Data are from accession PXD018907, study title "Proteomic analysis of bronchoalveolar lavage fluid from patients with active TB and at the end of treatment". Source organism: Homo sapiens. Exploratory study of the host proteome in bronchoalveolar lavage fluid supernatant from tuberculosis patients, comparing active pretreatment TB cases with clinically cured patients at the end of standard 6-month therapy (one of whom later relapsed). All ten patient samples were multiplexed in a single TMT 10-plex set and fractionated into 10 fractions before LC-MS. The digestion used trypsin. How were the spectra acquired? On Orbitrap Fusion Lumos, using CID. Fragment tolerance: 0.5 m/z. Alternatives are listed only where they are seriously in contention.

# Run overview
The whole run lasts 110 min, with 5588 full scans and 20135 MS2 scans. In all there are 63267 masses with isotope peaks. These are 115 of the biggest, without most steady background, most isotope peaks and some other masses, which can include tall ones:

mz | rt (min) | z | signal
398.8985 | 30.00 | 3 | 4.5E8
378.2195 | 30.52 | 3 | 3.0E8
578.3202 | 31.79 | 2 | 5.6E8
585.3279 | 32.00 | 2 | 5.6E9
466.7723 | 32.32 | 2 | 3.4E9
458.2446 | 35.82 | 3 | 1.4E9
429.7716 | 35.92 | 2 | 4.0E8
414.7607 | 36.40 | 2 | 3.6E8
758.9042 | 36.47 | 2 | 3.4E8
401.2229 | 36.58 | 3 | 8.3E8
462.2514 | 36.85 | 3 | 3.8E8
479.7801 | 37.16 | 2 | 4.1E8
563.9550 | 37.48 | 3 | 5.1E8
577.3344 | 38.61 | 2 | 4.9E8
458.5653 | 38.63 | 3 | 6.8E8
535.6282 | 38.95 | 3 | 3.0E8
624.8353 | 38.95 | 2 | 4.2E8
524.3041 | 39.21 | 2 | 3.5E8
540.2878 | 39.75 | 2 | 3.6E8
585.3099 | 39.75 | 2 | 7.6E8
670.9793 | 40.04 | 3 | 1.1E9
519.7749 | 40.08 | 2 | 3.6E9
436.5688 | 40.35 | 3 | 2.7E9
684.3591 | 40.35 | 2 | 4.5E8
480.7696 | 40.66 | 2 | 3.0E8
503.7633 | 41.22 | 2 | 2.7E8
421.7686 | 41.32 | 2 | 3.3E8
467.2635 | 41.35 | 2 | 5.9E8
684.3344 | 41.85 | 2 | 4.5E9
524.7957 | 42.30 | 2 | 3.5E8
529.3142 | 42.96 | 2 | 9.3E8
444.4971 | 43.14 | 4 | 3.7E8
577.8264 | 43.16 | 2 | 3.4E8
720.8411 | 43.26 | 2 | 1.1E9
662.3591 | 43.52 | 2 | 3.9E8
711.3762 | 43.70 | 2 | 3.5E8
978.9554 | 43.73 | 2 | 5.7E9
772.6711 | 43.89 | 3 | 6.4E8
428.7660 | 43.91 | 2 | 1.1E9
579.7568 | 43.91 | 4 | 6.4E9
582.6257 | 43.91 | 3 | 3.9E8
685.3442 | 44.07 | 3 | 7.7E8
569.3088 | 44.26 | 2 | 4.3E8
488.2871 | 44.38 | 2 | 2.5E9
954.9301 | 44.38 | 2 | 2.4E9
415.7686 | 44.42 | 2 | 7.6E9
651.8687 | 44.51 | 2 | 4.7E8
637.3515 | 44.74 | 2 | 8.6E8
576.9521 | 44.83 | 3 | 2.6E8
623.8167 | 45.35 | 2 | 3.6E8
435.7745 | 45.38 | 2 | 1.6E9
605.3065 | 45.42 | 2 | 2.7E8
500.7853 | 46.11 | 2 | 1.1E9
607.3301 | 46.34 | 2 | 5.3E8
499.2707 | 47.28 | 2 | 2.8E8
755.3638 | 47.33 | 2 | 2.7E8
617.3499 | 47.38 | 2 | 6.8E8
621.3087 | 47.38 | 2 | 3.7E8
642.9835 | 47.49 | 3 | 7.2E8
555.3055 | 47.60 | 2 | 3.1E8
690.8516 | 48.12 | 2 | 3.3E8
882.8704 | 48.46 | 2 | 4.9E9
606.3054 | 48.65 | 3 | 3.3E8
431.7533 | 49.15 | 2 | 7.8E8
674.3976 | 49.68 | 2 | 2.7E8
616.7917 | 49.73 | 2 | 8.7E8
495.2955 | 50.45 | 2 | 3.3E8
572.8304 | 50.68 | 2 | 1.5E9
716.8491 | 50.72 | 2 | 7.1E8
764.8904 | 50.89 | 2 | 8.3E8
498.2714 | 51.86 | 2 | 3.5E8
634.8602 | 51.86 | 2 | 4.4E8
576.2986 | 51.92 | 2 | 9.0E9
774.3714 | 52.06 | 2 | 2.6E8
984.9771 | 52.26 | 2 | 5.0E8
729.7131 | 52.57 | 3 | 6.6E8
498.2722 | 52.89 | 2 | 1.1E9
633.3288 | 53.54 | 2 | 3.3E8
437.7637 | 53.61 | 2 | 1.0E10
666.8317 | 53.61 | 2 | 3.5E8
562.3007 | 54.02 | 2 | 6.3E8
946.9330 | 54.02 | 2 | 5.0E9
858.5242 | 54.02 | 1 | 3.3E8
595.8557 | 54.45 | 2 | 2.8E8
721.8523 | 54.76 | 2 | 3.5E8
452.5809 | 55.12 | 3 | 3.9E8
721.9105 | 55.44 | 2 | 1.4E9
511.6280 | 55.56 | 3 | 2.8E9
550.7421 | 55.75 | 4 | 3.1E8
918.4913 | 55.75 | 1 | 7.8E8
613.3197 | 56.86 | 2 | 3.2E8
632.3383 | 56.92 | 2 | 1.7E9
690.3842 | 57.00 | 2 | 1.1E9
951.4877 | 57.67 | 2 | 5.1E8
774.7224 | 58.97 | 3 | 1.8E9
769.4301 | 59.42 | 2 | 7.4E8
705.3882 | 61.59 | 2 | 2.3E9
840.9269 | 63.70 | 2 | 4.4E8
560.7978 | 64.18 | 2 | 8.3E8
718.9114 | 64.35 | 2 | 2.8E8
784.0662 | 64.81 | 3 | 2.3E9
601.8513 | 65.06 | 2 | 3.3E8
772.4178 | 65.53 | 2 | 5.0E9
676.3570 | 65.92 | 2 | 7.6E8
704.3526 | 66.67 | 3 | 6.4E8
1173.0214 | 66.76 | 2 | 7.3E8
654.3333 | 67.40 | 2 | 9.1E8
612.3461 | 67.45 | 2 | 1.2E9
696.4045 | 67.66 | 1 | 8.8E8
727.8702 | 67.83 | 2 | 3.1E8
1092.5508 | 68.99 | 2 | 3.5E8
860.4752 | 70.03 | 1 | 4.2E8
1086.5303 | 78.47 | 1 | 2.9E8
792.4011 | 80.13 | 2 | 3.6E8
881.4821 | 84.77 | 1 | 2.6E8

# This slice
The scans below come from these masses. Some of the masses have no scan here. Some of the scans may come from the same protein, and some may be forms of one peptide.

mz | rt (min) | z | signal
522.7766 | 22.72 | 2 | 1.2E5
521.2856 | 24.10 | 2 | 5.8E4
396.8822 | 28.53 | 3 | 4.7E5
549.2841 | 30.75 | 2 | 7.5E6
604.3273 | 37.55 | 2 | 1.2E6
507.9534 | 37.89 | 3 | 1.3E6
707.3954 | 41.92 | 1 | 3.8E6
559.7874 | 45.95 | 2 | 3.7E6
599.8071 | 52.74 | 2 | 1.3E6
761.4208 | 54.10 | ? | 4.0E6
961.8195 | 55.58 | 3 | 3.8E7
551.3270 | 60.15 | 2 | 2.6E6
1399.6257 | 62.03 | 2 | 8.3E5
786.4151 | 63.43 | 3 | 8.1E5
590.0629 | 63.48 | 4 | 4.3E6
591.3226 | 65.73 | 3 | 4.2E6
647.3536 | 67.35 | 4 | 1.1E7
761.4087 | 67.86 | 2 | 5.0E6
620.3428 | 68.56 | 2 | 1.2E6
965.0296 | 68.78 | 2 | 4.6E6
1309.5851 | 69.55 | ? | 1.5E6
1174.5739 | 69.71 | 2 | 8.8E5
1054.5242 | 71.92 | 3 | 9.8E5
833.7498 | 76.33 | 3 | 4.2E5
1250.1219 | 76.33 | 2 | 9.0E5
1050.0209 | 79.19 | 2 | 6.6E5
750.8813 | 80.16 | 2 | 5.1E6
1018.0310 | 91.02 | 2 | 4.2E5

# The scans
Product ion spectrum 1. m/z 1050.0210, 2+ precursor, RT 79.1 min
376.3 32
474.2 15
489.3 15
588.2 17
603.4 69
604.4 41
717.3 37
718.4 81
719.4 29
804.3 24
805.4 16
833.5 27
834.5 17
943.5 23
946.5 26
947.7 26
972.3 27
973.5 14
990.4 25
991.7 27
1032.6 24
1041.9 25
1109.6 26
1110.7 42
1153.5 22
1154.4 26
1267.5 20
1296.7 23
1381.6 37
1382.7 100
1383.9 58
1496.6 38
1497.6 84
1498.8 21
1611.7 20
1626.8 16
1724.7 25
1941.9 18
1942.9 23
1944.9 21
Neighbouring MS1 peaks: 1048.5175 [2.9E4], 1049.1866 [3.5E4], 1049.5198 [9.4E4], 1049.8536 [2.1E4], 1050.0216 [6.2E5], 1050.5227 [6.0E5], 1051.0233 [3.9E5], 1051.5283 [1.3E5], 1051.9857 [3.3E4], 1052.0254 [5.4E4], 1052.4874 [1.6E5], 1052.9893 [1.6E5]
Matched peaks:
- y_1, 376.3
- b_2, 474.2
- y_2, 489.3
- b_3, 588.2
- y_3, 603.4
- b_4, 717.3
- y_4, 718.4
- y_4 13C, 719.4
- b_5, 804.3
- y_5, 833.5
- y_5 13C, 834.5
- y_6, 946.5
- b_6, 990.4
- y_7, 1109.6
- b_7, 1153.5
- b_9, 1381.6
- y_9, 1382.7
- b_10, 1496.6
Rank 1: (+229.16)-DENESWYLDDNIK(+229.16)
Confidence in the match: secure
Runners-up: none

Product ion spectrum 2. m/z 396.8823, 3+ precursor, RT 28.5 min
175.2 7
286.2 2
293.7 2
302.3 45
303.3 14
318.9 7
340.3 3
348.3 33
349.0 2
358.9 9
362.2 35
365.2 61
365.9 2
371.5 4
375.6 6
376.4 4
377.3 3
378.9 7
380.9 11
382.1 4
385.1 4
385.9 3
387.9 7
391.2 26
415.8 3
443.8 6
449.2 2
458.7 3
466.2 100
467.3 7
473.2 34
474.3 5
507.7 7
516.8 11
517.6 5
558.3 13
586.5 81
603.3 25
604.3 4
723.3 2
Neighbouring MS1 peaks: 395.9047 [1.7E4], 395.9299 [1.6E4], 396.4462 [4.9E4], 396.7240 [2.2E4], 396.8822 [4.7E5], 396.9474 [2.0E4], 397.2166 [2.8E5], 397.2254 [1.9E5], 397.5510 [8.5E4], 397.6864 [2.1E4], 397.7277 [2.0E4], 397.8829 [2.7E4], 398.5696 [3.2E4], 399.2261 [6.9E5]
Matched peaks:
- y_1, 175.2
- y_4++, 302.3
- y_5++, 358.9
- b_4++, 362.2
- parent-H2O+++, 391.2
- y_6++, 415.8
- b_5++, 443.8
- y_3, 466.2
- y_3 13C, 467.3
- b_2, 473.2
- b_2 13C, 474.3
- b_6++, 507.7
- a_3, 558.3
- b_3, 586.5
- y_4, 603.3
- y_4 13C, 604.3
- b_4, 723.3
Rank 1: (+229.16)-ENIHYQR
Confidence in the match: secure
Runners-up: none

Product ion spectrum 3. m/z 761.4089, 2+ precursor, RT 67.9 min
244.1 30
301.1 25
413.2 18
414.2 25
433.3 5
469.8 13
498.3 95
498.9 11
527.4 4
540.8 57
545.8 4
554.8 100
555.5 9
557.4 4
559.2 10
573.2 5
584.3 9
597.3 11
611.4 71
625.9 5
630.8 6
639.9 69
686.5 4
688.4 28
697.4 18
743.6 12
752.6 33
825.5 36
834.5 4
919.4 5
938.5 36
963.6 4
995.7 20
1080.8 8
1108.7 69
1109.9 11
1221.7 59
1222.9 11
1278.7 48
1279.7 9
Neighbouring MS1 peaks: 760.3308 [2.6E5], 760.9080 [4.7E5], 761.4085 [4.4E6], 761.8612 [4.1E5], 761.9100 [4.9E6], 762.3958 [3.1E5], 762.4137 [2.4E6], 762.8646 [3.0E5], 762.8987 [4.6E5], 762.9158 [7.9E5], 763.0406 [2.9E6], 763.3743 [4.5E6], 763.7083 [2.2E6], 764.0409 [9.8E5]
Matched peaks:
- y_2, 244.1
- y_3 or b_1, 301.1
- y_4, 414.2
- b_6++, 469.8
- b_7++, 498.3
- y_5, 527.4
- b_8-H2O++, 545.8
- b_8++, 554.8
- b_3, 559.2
- y_6, 584.3
- y_11++ or b_9++, 611.4
- b_10++, 639.9
- b_4, 688.4
- y_7, 697.4
- parent-H2O++, 752.6
- b_5, 825.5
- y_8, 834.5
- b_6, 938.5
- y_9, 963.6
- b_7, 995.7
- a_8, 1080.8
- b_8, 1108.7
- b_8 13C, 1109.9
- y_11, 1221.7
- y_11 13C, 1222.9
- b_10, 1278.7
- b_10 13C, 1279.7
Rank 1: (+229.16)-AEEEHLGILGPQ
Confidence in the match: secure
Runners-up: none

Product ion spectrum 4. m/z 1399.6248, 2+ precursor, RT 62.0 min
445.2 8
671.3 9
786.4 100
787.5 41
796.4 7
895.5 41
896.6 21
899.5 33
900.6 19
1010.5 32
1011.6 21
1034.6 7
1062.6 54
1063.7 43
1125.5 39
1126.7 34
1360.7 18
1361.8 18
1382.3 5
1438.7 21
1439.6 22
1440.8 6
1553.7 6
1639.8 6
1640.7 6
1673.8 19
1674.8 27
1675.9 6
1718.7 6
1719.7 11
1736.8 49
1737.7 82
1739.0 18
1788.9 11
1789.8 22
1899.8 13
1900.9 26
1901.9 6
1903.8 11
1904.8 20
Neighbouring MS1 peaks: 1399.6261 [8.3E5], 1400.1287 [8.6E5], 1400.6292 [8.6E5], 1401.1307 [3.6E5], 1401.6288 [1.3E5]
Matched peaks:
- b_2, 445.2
- b_4 or y_13++, 671.3
- b_5, 786.4
- b_5 13C, 787.5
- y_8, 796.4
- y_9, 895.5
- y_9 13C, 896.6
- b_6, 899.5
- b_6 13C, 900.6
- y_10, 1010.5
- y_10 13C, 1011.6
- a_7, 1034.6
- b_7, 1062.6
- b_7 13C, 1063.7
- y_11, 1125.5
- y_11 13C, 1126.7
- b_10, 1360.7
- b_10 13C, 1361.8
- y_14, 1438.7
- b_11-H2O, 1439.6
- y_16, 1639.8
- y_16 13C, 1640.7
- b_13, 1673.8
- y_17-H2O, 1718.7
- y_17-NH3, 1719.7
- y_17, 1736.8
- b_14, 1788.9
- y_18, 1899.8
- b_15, 1903.8
Rank 1: (+229.16)-TNPEDIYPSNPTDDDVSSGSSSER
Confidence in the match: probable
Runners-up: none

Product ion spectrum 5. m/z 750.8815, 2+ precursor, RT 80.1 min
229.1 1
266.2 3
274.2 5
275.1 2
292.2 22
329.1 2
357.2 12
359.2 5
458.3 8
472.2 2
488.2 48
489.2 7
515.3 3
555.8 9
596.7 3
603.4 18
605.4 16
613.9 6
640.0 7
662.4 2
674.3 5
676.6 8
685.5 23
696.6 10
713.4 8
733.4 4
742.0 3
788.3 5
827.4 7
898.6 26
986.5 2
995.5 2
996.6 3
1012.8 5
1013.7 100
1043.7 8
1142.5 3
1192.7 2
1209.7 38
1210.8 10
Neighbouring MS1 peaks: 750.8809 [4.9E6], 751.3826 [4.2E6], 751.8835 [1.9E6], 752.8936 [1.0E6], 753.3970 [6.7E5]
Matched peaks:
- y_2-H2O, 274.2
- y_2, 292.2
- b_1, 359.2
- b_2, 458.3
- y_4, 488.2
- y_4 13C, 489.2
- b_3, 515.3
- y_5, 603.4
- y_6, 674.3
- a_5, 685.5
- b_5, 713.4
- parent-H2O++, 742.0
- y_7, 788.3
- b_6, 827.4
- b_7, 898.6
- y_9, 986.5
- b_8-H2O, 995.5
- b_8-NH3, 996.6
- y_11, 1142.5
- b_10-NH3, 1192.7
- b_10, 1209.7
- b_10 13C, 1210.8
Rank 1: (+229.16)-EVGPTNADPVC(+57.02)L
Confidence in the match: secure
Runners-up: none

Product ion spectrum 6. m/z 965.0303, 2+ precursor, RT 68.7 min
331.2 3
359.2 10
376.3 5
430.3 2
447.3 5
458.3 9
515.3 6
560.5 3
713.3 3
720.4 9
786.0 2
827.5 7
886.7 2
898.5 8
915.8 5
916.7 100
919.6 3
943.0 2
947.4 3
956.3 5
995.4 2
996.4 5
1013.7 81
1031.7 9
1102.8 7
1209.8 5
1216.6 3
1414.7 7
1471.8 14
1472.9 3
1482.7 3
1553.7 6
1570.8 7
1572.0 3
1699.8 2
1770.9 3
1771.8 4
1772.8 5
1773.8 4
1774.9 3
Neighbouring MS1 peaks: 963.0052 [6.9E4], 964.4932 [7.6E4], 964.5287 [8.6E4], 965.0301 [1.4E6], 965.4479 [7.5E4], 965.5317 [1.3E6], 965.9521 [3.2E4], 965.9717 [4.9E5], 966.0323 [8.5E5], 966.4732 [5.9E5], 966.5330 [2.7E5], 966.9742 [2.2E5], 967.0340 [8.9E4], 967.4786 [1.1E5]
Compared with scan 5, the neutral mass is about 428.30 Da heavier. The peaks in common include that scan's b_1, b_2, b_3, b_5, b_6, b_7 and b_10. Shifted by that mass: that scan's y_2 to 720.4 (y_4 here), y_4 to 916.7 (y_6 here), y_5 to 1031.7 (y_7 here), y_7 to 1216.6 (y_9 here), y_9 to 1414.7 (y_11 here).
Matched peaks:
- a_1, 331.2
- b_1, 359.2
- y_1, 376.3
- y_2, 447.3
- b_2, 458.3
- b_3, 515.3
- y_3, 560.5
- b_5, 713.3
- y_4, 720.4
- y_13++, 786.0
- b_6, 827.5
- b_7, 898.5
- y_6, 916.7
- b_8-H2O, 995.4
- b_8-NH3, 996.4
- b_8, 1013.7
- y_7, 1031.7
- b_10, 1209.8
- y_9, 1216.6
- y_11, 1414.7
- y_12, 1471.8
- y_12 13C, 1472.9
- b_12, 1482.7
- y_13, 1570.8
- y_13 13C, 1572.0
Rank 1: (+229.16)-EVGPTNADPVC(+57.02)LAK(+229.16)
Confidence in the match: secure
Runners-up: none

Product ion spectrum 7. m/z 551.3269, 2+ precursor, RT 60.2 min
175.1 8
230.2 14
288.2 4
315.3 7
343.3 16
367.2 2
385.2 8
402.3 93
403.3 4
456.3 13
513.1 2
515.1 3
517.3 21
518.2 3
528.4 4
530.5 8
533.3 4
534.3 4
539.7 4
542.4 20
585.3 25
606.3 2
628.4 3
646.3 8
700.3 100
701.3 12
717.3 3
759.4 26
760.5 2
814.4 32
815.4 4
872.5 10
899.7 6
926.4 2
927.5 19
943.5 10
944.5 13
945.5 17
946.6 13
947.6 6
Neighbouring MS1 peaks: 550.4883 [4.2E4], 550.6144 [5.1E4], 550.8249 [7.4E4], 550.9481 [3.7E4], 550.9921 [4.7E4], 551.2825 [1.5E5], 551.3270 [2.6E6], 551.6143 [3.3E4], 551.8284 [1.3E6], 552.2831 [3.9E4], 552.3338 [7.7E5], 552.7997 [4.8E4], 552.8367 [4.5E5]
Matched peaks:
- y_1, 175.1
- y_2, 288.2
- a_1, 315.3
- b_1, 343.3
- y_3-NH3, 385.2
- y_3, 402.3
- y_3 13C, 403.3
- b_2, 456.3
- y_4, 517.3
- y_4 13C, 518.2
- parent-H2O++, 542.4
- b_3, 585.3
- y_5-H2O, 628.4
- y_5, 646.3
- b_4, 700.3
- b_4 13C, 701.3
- y_6, 759.4
- y_6 13C, 760.5
- b_5, 814.4
- b_5 13C, 815.4
- b_6, 927.5
Rank 1: (+229.16)-LLEDNIR
Confidence in the match: secure
Runners-up: none

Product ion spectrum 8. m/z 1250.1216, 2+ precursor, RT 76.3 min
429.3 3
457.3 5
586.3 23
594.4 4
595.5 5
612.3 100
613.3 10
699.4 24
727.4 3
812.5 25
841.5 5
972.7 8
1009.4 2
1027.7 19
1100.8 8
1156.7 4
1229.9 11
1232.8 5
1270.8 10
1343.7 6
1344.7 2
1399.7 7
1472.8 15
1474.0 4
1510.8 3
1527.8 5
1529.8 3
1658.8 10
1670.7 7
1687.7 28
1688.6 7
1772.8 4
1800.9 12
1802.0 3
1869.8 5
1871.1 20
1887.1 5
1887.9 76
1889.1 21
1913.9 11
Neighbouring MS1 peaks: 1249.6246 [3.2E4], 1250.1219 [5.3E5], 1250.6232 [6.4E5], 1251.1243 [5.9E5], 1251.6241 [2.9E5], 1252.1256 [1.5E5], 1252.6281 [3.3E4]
Matched peaks:
- a_2, 429.3
- b_2, 457.3
- b_3, 586.3
- y_5-H2O, 594.4
- y_5-NH3, 595.5
- y_5, 612.3
- y_5 13C, 613.3
- b_4, 699.4
- y_6, 727.4
- b_5, 812.5
- y_7, 841.5
- b_6, 972.7
- y_9-H2O, 1009.4
- y_9, 1027.7
- b_7, 1100.8
- y_10, 1156.7
- b_8, 1229.9
- y_11, 1270.8
- b_9, 1343.7
- b_9 13C, 1344.7
- y_12, 1399.7
- b_10, 1472.8
- b_10 13C, 1474.0
- y_13-NH3, 1510.8
- y_13, 1527.8
- b_11, 1529.8
- b_12, 1658.8
- y_14-NH3, 1670.7
- y_14, 1687.7
- y_14 13C, 1688.6
- b_13, 1772.8
- y_15, 1800.9
- y_15 13C, 1802.0
- b_14-H2O, 1869.8
- b_14, 1887.9
- y_16, 1913.9
Rank 1: (+229.16)-NIELIC(+57.02)QENEGENDPVLQR
Confidence in the match: secure
Runners-up: none

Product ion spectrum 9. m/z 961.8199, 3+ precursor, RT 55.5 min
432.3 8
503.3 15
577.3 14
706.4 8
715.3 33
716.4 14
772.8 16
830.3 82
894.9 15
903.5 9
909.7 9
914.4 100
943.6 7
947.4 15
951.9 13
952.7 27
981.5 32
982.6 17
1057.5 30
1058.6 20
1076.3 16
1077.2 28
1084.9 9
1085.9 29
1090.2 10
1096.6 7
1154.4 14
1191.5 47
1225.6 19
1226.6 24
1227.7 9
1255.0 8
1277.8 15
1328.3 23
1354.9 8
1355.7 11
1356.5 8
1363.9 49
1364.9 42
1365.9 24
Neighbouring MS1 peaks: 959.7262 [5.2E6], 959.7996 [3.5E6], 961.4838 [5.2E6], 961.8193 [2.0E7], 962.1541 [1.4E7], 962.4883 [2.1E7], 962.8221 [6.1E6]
Matched peaks:
- b_2, 432.3
- b_3, 503.3
- y_3, 577.3
- y_4, 706.4
- b_5, 715.3
- b_5 13C, 716.4
- b_10++, 772.8
- b_11++, 830.3
- b_12++, 894.9
- y_11++, 914.4
- b_13++, 951.9
- y_6, 981.5
- y_6 13C, 982.6
- b_8, 1057.5
- b_8 13C, 1058.6
- y_14-H2O++, 1076.3
- y_14++, 1084.9
- y_7, 1096.6
- b_16++, 1154.4
- y_16++, 1191.5
- y_8, 1225.6
- y_17++, 1226.6
- b_18++, 1255.0
Rank 1: (+229.16)-TTAPDQVDK(+229.16)EDEDFQESNK(+229.16)
Confidence in the match: secure
Runners-up: none

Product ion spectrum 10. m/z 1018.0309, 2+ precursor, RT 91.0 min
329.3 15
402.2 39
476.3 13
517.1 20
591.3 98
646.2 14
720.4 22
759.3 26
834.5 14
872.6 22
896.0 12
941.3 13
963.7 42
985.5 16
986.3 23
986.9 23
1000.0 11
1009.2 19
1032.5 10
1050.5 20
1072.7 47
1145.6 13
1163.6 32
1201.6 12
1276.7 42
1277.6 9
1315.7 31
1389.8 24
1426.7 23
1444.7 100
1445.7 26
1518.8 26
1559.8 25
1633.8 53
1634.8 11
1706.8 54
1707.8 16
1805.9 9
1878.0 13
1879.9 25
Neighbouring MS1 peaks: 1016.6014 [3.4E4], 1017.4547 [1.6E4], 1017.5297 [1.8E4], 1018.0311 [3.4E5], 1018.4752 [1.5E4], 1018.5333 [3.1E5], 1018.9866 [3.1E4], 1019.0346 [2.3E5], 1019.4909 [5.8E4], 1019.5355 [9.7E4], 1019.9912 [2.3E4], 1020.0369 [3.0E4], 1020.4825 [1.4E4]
Relative to scan 7, the neutral mass is about 933.41 Da heavier. Shared peaks include scan 7's y_3, y_4, y_5 and y_6. Moved by the same mass: that scan's b_1 to 1276.7 (b_9 here), b_2 to 1389.8 (b_10 here), b_3 to 1518.8 (b_11 here), b_4 to 1633.8 (b_12 here).
Matched peaks:
- b_1, 329.3
- y_3, 402.2
- b_2, 476.3
- y_4, 517.1
- b_3, 591.3
- y_5, 646.2
- b_4, 720.4
- y_6, 759.3
- b_5, 834.5
- y_7, 872.6
- b_6, 963.7
- y_8, 985.5
- parent-H2O++, 1009.2
- b_7-H2O, 1032.5
- b_7, 1050.5
- y_9, 1072.7
- b_8-H2O, 1145.6
- b_8, 1163.6
- y_10, 1201.6
- b_9, 1276.7
- b_9 13C, 1277.6
- y_11, 1315.7
- b_10, 1389.8
- y_12-H2O, 1426.7
- y_12, 1444.7
- y_12 13C, 1445.7
- b_11, 1518.8
- y_13, 1559.8
- b_12, 1633.8
- b_12 13C, 1634.8
- y_14, 1706.8
- y_14 13C, 1707.8
Rank 1: (+229.16)-VFDENESLLLEDNIR
Confidence in the match: secure
Runners-up: none

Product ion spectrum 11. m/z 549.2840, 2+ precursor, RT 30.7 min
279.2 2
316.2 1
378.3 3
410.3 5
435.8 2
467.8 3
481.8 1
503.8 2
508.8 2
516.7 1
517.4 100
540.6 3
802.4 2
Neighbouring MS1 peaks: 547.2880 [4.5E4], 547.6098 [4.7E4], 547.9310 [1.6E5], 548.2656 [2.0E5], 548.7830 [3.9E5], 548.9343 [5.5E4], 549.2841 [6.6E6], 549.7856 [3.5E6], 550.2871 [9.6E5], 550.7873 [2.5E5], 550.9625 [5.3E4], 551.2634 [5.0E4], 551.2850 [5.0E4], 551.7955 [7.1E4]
Matched peaks:
- y_2, 279.2
- b_5++, 410.3
Rank 1: (+229.16)-NM(+15.99)ATRPY
Confidence in the match: uncertain
Runners-up: none

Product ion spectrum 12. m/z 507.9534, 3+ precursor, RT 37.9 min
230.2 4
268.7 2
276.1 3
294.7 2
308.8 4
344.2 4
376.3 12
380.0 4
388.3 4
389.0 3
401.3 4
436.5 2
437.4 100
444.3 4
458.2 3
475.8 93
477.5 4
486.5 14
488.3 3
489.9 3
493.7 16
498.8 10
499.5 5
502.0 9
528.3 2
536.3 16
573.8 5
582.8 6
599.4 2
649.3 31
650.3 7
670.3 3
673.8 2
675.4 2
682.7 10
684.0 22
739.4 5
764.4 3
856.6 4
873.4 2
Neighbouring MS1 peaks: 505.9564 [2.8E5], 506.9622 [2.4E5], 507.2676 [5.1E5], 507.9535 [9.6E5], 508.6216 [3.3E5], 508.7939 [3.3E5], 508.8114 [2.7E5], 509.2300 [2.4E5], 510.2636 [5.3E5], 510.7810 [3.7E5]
Matched peaks:
- b_4++, 344.2
- y_1, 376.3
- b_5++, 380.0
- b_6++, 437.4
- b_7++, 493.7
- parent-H2O+++, 502.0
- y_2, 536.3
- b_8++, 573.8
- b_3-NH3, 599.4
- y_3, 649.3
- y_3 13C, 650.3
- y_4, 764.4
- b_6, 873.4
Rank 1: (+229.16)-RTEAADLC(+57.02)K(+229.16)
Confidence in the match: secure
Runners-up: none

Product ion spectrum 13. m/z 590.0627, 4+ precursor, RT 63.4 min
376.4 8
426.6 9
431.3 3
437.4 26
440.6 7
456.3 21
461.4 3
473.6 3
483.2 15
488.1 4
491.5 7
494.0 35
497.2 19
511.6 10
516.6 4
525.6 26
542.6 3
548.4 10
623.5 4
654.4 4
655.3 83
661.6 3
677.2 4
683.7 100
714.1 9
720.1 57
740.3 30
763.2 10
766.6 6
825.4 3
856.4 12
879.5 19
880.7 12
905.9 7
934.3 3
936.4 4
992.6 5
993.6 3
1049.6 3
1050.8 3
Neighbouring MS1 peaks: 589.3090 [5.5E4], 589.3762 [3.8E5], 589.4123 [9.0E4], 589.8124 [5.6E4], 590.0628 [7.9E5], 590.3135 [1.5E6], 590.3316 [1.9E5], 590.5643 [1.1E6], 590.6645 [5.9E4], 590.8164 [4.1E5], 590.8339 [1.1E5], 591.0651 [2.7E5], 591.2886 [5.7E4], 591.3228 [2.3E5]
Matched peaks:
- y_1, 376.4
- y_10+++, 437.4
- y_11+++, 456.3
- y_2, 491.5
- y_12+++, 494.0
- b_9++, 497.2
- b_10++, 525.6
- y_8++, 542.6
- y_3, 548.4
- y_10++, 655.3
- y_11++, 683.7
- y_18+++, 720.1
- y_12++, 740.3
- b_14++, 763.2
- b_7, 766.6
- y_14++, 825.4
- b_16++, 856.4
- b_8, 879.5
- b_18++, 934.3
- b_9, 992.6
- b_9 13C, 993.6
- b_10, 1049.6
Rank 1: AEEEHLGILGPQLHADVGDK(+229.16)
Confidence in the match: secure
Runners-up: none

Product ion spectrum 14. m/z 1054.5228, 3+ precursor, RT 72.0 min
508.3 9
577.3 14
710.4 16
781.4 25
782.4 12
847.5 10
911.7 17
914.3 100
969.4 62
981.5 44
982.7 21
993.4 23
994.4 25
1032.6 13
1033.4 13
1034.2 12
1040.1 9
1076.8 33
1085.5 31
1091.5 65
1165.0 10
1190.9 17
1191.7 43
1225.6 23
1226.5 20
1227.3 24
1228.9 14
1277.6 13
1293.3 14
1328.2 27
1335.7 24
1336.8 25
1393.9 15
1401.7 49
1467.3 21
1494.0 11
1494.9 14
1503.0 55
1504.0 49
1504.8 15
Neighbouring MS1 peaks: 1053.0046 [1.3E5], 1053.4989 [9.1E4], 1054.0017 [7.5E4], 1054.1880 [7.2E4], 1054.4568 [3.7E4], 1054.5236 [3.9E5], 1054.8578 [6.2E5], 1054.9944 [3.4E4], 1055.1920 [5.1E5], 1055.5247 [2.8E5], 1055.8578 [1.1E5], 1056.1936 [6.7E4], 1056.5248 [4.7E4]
Relative to scan 9, this peptide measures about 278.11 Da heavier. Recurring here: that scan's y_3, y_6, y_8 and y_11++. Shifted by that mass, divided by the ion's charge: scan 9's b_2 to 710.4 (b_4 here), b_3 to 781.4 (b_5 here), b_5 to 993.4 (b_7 here), b_8 to 1335.7 (b_10 here), b_10++ to 911.7 (b_12++ here).
Matched peaks:
- b_2, 508.3
- y_3, 577.3
- b_4, 710.4
- b_5, 781.4
- b_5 13C, 782.4
- b_12++, 911.7
- y_11++, 914.3
- b_13++, 969.4
- y_6, 981.5
- y_6 13C, 982.7
- b_7, 993.4
- y_14++, 1085.5
- b_15++, 1091.5
- b_16++, 1165.0
- y_16++, 1190.9
- y_8, 1225.6
- y_8 13C, 1226.5
- b_17++, 1228.9
- y_18++, 1277.6
- b_18++, 1293.3
- b_10, 1335.7
- b_19++, 1336.8
- b_20++, 1393.9
- y_20++, 1401.7
Rank 1: (+229.16)-MFTTAPDQVDK(+229.16)EDEDFQESNK(+229.16)
Confidence in the match: secure
Runners-up: none

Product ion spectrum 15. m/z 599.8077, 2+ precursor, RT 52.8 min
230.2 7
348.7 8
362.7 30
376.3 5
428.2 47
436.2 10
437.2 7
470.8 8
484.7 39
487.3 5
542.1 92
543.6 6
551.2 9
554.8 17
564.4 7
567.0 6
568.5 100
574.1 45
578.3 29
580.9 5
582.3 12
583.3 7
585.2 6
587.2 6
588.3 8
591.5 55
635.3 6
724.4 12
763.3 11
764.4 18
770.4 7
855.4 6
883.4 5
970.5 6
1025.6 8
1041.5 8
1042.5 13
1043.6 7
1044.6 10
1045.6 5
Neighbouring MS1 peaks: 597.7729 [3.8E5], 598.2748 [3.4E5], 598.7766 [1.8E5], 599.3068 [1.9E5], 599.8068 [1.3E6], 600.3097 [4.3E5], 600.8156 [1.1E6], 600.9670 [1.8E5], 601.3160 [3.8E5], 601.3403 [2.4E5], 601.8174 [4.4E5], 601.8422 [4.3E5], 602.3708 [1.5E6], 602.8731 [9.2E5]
Matched peaks: no assignments
Rank 1: no reliable match

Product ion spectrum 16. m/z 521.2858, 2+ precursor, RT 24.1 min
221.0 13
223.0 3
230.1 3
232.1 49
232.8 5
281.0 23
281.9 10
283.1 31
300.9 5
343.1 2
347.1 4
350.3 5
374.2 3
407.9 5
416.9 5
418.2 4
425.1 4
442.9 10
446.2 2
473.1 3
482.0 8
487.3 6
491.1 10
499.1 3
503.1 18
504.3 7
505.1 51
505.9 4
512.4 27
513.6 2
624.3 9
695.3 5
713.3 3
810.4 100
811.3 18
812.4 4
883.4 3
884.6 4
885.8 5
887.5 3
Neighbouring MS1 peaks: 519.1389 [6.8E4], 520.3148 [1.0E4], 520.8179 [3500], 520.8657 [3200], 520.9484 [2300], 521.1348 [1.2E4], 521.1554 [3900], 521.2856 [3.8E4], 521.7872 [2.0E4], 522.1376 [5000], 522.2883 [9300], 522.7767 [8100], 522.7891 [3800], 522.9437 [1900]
Matched peaks:
- y_2, 232.1
- y_3, 347.1
- b_2, 374.2
- y_4, 418.2
- b_3, 487.3
- parent-H2O++, 512.4
- b_4, 624.3
- b_5, 695.3
- b_6, 810.4
- b_6 13C, 811.3
Rank 1: (+229.16)-GSLHAN(+0.98)GR
Confidence in the match: secure
Runners-up: none

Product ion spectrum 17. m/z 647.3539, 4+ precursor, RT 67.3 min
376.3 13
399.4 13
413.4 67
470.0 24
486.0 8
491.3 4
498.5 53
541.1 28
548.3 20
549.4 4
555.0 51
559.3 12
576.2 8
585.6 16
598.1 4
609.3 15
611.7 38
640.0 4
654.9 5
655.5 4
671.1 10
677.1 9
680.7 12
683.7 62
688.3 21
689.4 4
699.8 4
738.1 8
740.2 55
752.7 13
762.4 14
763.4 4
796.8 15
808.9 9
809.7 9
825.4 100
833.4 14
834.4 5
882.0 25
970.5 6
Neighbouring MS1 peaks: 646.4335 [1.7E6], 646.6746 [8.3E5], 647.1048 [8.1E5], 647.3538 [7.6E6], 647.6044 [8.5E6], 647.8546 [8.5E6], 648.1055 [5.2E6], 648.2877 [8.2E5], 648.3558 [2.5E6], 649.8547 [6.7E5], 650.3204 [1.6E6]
Relative to scan 13, the neutral mass is about 229.16 Da heavier. Recurring here: that scan's y_1, y_2, y_3, y_10++, y_11++ and y_12++. Moved by the same mass, divided by the ion's charge: scan 13's b_9++ to 611.7, b_10++ to 640.0.
Matched peaks:
- y_1, 376.3
- b_5++, 413.4
- b_6++, 470.0
- y_2, 491.3
- b_7++, 498.5
- y_3, 548.3
- y_3 13C, 549.4
- b_8++, 555.0
- b_3, 559.3
- b_14+++, 585.6
- b_15+++, 609.3
- b_9++, 611.7
- b_10++, 640.0
- y_10++, 654.9
- b_17+++, 680.7
- y_11++, 683.7
- b_4 or b_11++, 688.3
- y_12++, 740.2
- b_12++, 752.7
- y_5, 762.4
- y_5 13C, 763.4
- y_13++, 796.8
- b_13++, 808.9
- b_5, 825.4
- y_6, 833.4
- y_6 13C, 834.4
Rank 1: (+229.16)-AEEEHLGILGPQLHADVGDK(+229.16)
Confidence in the match: secure
Runners-up: none

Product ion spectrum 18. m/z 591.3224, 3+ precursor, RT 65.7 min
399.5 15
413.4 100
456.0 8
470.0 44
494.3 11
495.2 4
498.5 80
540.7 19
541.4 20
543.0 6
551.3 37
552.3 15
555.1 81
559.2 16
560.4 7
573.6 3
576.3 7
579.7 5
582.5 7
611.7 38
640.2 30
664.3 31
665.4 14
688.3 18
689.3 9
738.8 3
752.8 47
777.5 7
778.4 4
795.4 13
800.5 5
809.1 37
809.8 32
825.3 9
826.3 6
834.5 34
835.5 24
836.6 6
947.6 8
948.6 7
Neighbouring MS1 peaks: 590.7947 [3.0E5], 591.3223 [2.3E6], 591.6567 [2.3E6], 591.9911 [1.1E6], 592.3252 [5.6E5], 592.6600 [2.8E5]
Relative to scan 3, this peptide measures about 250.14 Da heavier. The peaks in common include scan 3's b_3, b_5, b_6++, b_7++, b_8++ and b_10++. Shifted by that mass: that scan's y_2 to 494.3 (y_4 here), y_4 to 664.3 (y_6 here), y_5 to 777.5 (y_7 here), y_6 to 834.5 (y_8 here), y_7 to 947.6 (y_9 here).
Matched peaks:
- b_5++, 413.4
- b_6++, 470.0
- y_4, 494.3
- y_4 13C, 495.2
- b_7++, 498.5
- y_10++, 543.0
- y_5, 551.3
- y_5 13C, 552.3
- b_8++, 555.1
- b_3, 559.2
- b_9++, 611.7
- b_10++, 640.2
- y_6, 664.3
- y_6 13C, 665.4
- b_4 or b_11++, 688.3
- b_12++, 752.8
- y_7, 777.5
- y_7 13C, 778.4
- b_13++, 809.1
- b_5, 825.3
- b_5 13C, 826.3
- y_8, 834.5
- y_8 13C, 835.5
- y_9, 947.6
Rank 1: (+229.16)-AEEEHLGILGPQLH
Confidence in the match: secure
Runners-up: none

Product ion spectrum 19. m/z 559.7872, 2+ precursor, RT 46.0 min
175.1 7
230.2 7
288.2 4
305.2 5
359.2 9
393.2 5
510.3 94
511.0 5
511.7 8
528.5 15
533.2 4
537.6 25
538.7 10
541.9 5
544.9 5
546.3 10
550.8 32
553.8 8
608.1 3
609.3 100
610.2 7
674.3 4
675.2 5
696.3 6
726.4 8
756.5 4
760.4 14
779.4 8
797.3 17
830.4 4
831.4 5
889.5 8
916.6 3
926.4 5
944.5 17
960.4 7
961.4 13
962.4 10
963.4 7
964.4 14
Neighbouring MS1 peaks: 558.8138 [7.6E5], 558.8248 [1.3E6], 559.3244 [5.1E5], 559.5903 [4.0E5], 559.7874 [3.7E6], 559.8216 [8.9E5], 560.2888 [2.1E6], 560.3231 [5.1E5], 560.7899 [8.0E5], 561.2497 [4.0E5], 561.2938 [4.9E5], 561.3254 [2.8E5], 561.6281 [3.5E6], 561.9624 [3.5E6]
Matched peaks:
- y_1, 175.1
- y_2-NH3, 305.2
- b_1, 393.2
- y_4, 510.3
- parent-H2O++, 550.8
- b_3, 609.3
- b_3 13C, 610.2
- b_4, 696.3
- y_6, 726.4
- b_5-H2O, 779.4
- b_5, 797.3
- b_6-H2O, 926.4
- b_6, 944.5
Rank 1: (+229.16)-YTDSTFR
Confidence in the match: secure
Runners-up: none

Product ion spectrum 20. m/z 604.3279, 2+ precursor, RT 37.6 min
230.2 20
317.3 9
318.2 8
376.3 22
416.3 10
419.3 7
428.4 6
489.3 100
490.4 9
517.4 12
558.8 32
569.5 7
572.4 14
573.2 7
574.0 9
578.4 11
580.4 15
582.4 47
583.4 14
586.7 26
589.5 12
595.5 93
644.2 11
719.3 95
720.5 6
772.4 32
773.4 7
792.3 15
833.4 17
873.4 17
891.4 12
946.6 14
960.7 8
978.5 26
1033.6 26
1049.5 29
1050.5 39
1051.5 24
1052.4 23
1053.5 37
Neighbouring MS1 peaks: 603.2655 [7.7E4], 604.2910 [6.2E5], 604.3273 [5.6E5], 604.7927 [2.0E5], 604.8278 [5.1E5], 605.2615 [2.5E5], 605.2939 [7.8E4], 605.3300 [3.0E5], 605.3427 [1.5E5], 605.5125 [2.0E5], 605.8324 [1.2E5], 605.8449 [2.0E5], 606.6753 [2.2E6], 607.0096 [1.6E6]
Matched peaks:
- b_1, 317.3
- b_2, 416.3
- y_4, 489.3
- y_4 13C, 490.4
- b_3, 517.4
- parent-H2O++, 595.5
- b_5, 719.3
- b_5 13C, 720.5
- y_7, 792.3
- b_6, 833.4
- y_8-H2O, 873.4
- y_8, 891.4
- b_7, 946.6
- b_8, 1033.6
Rank 1: (+229.16)-SVTSDNLSR
Confidence in the match: secure
Runners-up: none

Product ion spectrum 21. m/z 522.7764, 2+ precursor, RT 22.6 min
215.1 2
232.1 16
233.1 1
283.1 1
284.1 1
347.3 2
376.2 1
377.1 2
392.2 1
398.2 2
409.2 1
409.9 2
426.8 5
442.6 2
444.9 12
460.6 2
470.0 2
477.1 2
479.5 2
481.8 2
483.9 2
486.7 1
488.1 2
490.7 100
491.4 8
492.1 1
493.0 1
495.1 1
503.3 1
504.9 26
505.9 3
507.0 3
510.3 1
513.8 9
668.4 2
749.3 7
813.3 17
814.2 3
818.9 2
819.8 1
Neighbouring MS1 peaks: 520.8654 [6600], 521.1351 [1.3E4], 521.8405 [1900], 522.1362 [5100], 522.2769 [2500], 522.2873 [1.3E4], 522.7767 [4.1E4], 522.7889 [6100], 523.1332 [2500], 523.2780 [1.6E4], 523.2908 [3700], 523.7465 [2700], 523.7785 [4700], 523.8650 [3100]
Matched peaks:
- y_2, 232.1
- y_3, 347.3
- parent-H2O++, 513.8
- b_5, 813.3
- b_5 13C, 814.2
Rank 1: (+229.16)-M(+15.99)HAIN(+0.98)GR
Confidence in the match: secure
Runners-up: none

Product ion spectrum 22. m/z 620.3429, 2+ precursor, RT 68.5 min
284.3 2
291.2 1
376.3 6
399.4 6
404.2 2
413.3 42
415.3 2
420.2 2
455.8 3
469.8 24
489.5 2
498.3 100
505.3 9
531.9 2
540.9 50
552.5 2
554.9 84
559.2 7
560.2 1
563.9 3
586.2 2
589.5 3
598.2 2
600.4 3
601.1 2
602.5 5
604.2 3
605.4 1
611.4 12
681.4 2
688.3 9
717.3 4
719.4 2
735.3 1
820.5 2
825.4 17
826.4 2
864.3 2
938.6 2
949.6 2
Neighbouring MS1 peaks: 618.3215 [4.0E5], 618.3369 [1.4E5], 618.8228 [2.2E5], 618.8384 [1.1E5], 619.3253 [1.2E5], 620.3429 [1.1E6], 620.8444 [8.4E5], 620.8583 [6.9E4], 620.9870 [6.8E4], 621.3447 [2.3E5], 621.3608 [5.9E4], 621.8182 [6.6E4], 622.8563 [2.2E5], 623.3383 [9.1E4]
Compared with scan 3, this peptide measures about 282.13 Da lighter. The peaks in common include that scan's b_3, b_4, b_5, b_6++, b_7++ and b_8++. Shifted by that mass: scan 3's y_7 to 415.3 (y_4 here), y_8 to 552.5 (y_5 here), y_9 to 681.4 (y_6 here).
Matched peaks:
- b_5++, 413.3
- y_4, 415.3
- b_6++, 469.8
- b_7++, 498.3
- y_5, 552.5
- b_8++, 554.9
- b_3, 559.2
- b_3 13C, 560.2
- parent-H2O++, 611.4
- y_6, 681.4
- b_4, 688.3
- b_5, 825.4
- b_5 13C, 826.4
Rank 1: (+229.16)-AEEEHLGIL
Confidence in the match: secure
Runners-up: none

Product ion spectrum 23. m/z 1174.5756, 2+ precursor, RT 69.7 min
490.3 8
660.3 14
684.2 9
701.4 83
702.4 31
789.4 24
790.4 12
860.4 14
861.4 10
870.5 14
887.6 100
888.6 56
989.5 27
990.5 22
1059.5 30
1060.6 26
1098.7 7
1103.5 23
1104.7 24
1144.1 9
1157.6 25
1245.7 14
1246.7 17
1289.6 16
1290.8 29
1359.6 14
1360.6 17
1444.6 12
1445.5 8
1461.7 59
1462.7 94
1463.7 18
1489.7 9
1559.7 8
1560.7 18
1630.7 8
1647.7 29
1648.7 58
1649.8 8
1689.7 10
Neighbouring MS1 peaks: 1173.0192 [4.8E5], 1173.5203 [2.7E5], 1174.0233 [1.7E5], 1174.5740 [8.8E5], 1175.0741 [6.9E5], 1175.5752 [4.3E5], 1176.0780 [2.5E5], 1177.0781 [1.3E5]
Matched peaks:
- y_2, 490.3
- b_4, 660.3
- y_4, 701.4
- y_4 13C, 702.4
- b_5, 789.4
- b_5 13C, 790.4
- b_6, 860.4
- y_6-NH3, 870.5
- y_6, 887.6
- y_6 13C, 888.6
- b_7, 989.5
- y_8, 1059.5
- b_8, 1103.5
- y_9, 1245.7
- b_9, 1289.6
- y_10, 1359.6
- b_11-NH3, 1444.6
- b_11-NH3 13C, 1445.5
- b_11, 1461.7
- y_12, 1559.7
- b_13-NH3, 1630.7
- b_13, 1647.7
Rank 1: (+229.16)-SLTEEAENWGDGEPNNK(+229.16)
Confidence in the match: secure
Runners-up: none

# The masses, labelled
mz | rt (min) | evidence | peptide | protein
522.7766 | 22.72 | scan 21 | (+229.16)-M(+15.99)HAIN(+0.98)GR | CP
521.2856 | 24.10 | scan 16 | (+229.16)-GSLHAN(+0.98)GR | CP
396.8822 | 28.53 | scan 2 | (+229.16)-ENIHYQR | CNTN1
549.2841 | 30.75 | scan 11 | (+229.16)-NM(+15.99)ATRPY (only a guess) | CP, if the peptide is right
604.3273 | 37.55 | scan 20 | (+229.16)-SVTSDNLSR | MAPRE1
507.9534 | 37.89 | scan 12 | (+229.16)-RTEAADLC(+57.02)K(+229.16) | CD44
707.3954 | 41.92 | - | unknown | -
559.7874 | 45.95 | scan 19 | (+229.16)-YTDSTFR | CP
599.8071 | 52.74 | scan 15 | unknown | -
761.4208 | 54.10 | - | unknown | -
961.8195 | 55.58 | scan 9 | (+229.16)-TTAPDQVDK(+229.16)EDEDFQESNK(+229.16) | CP
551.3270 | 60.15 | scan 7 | (+229.16)-LLEDNIR | CP
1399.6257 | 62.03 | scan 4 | (+229.16)-TNPEDIYPSNPTDDDVSSGSSSER | CD44
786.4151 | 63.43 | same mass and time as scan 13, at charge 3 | AEEEHLGILGPQLHADVGDK(+229.16) | CP
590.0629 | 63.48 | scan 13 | AEEEHLGILGPQLHADVGDK(+229.16) | CP
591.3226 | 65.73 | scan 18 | (+229.16)-AEEEHLGILGPQLH | CP
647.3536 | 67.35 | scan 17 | (+229.16)-AEEEHLGILGPQLHADVGDK(+229.16) | CP
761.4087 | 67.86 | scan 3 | (+229.16)-AEEEHLGILGPQ | CP
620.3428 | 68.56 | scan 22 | (+229.16)-AEEEHLGIL | CP
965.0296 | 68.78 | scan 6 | (+229.16)-EVGPTNADPVC(+57.02)LAK(+229.16) | CP
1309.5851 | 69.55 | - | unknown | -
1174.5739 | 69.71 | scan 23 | (+229.16)-SLTEEAENWGDGEPNNK(+229.16) | SELL
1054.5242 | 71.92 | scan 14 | (+229.16)-MFTTAPDQVDK(+229.16)EDEDFQESNK(+229.16) | CP
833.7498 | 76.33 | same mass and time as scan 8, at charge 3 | (+229.16)-NIELIC(+57.02)QENEGENDPVLQR | MAPRE1
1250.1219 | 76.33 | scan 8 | (+229.16)-NIELIC(+57.02)QENEGENDPVLQR | MAPRE1
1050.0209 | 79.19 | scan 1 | (+229.16)-DENESWYLDDNIK(+229.16) | CP
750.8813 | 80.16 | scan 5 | (+229.16)-EVGPTNADPVC(+57.02)L | CP
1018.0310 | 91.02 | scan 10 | (+229.16)-VFDENESLLLEDNIR | CP

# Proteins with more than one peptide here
- Scans 1, 3, 5, 6, 7, 9, 10, 13, 14, 16, 17, 18, 19, 21 and 22: 14 peptides of Ceruloplasmin (CP, P00450). These scans cover residues 524-537, 563-570, 584-619, 787-793, 800-819, 924-936 and 958-964 of its 1065 residues. Scan 11 may belong here too.
- Scans 4 and 12: 2 peptides of CD44 antigen (CD44, P16070). These scans cover residues 46-54 and 163-186 of its 742 residues.
- Scans 8 and 20: 2 peptides of Microtubule-associated protein RP/EB family member 1 (MAPRE1, Q15691). These scans cover residues 9-17 and 223-241 of its 268 residues.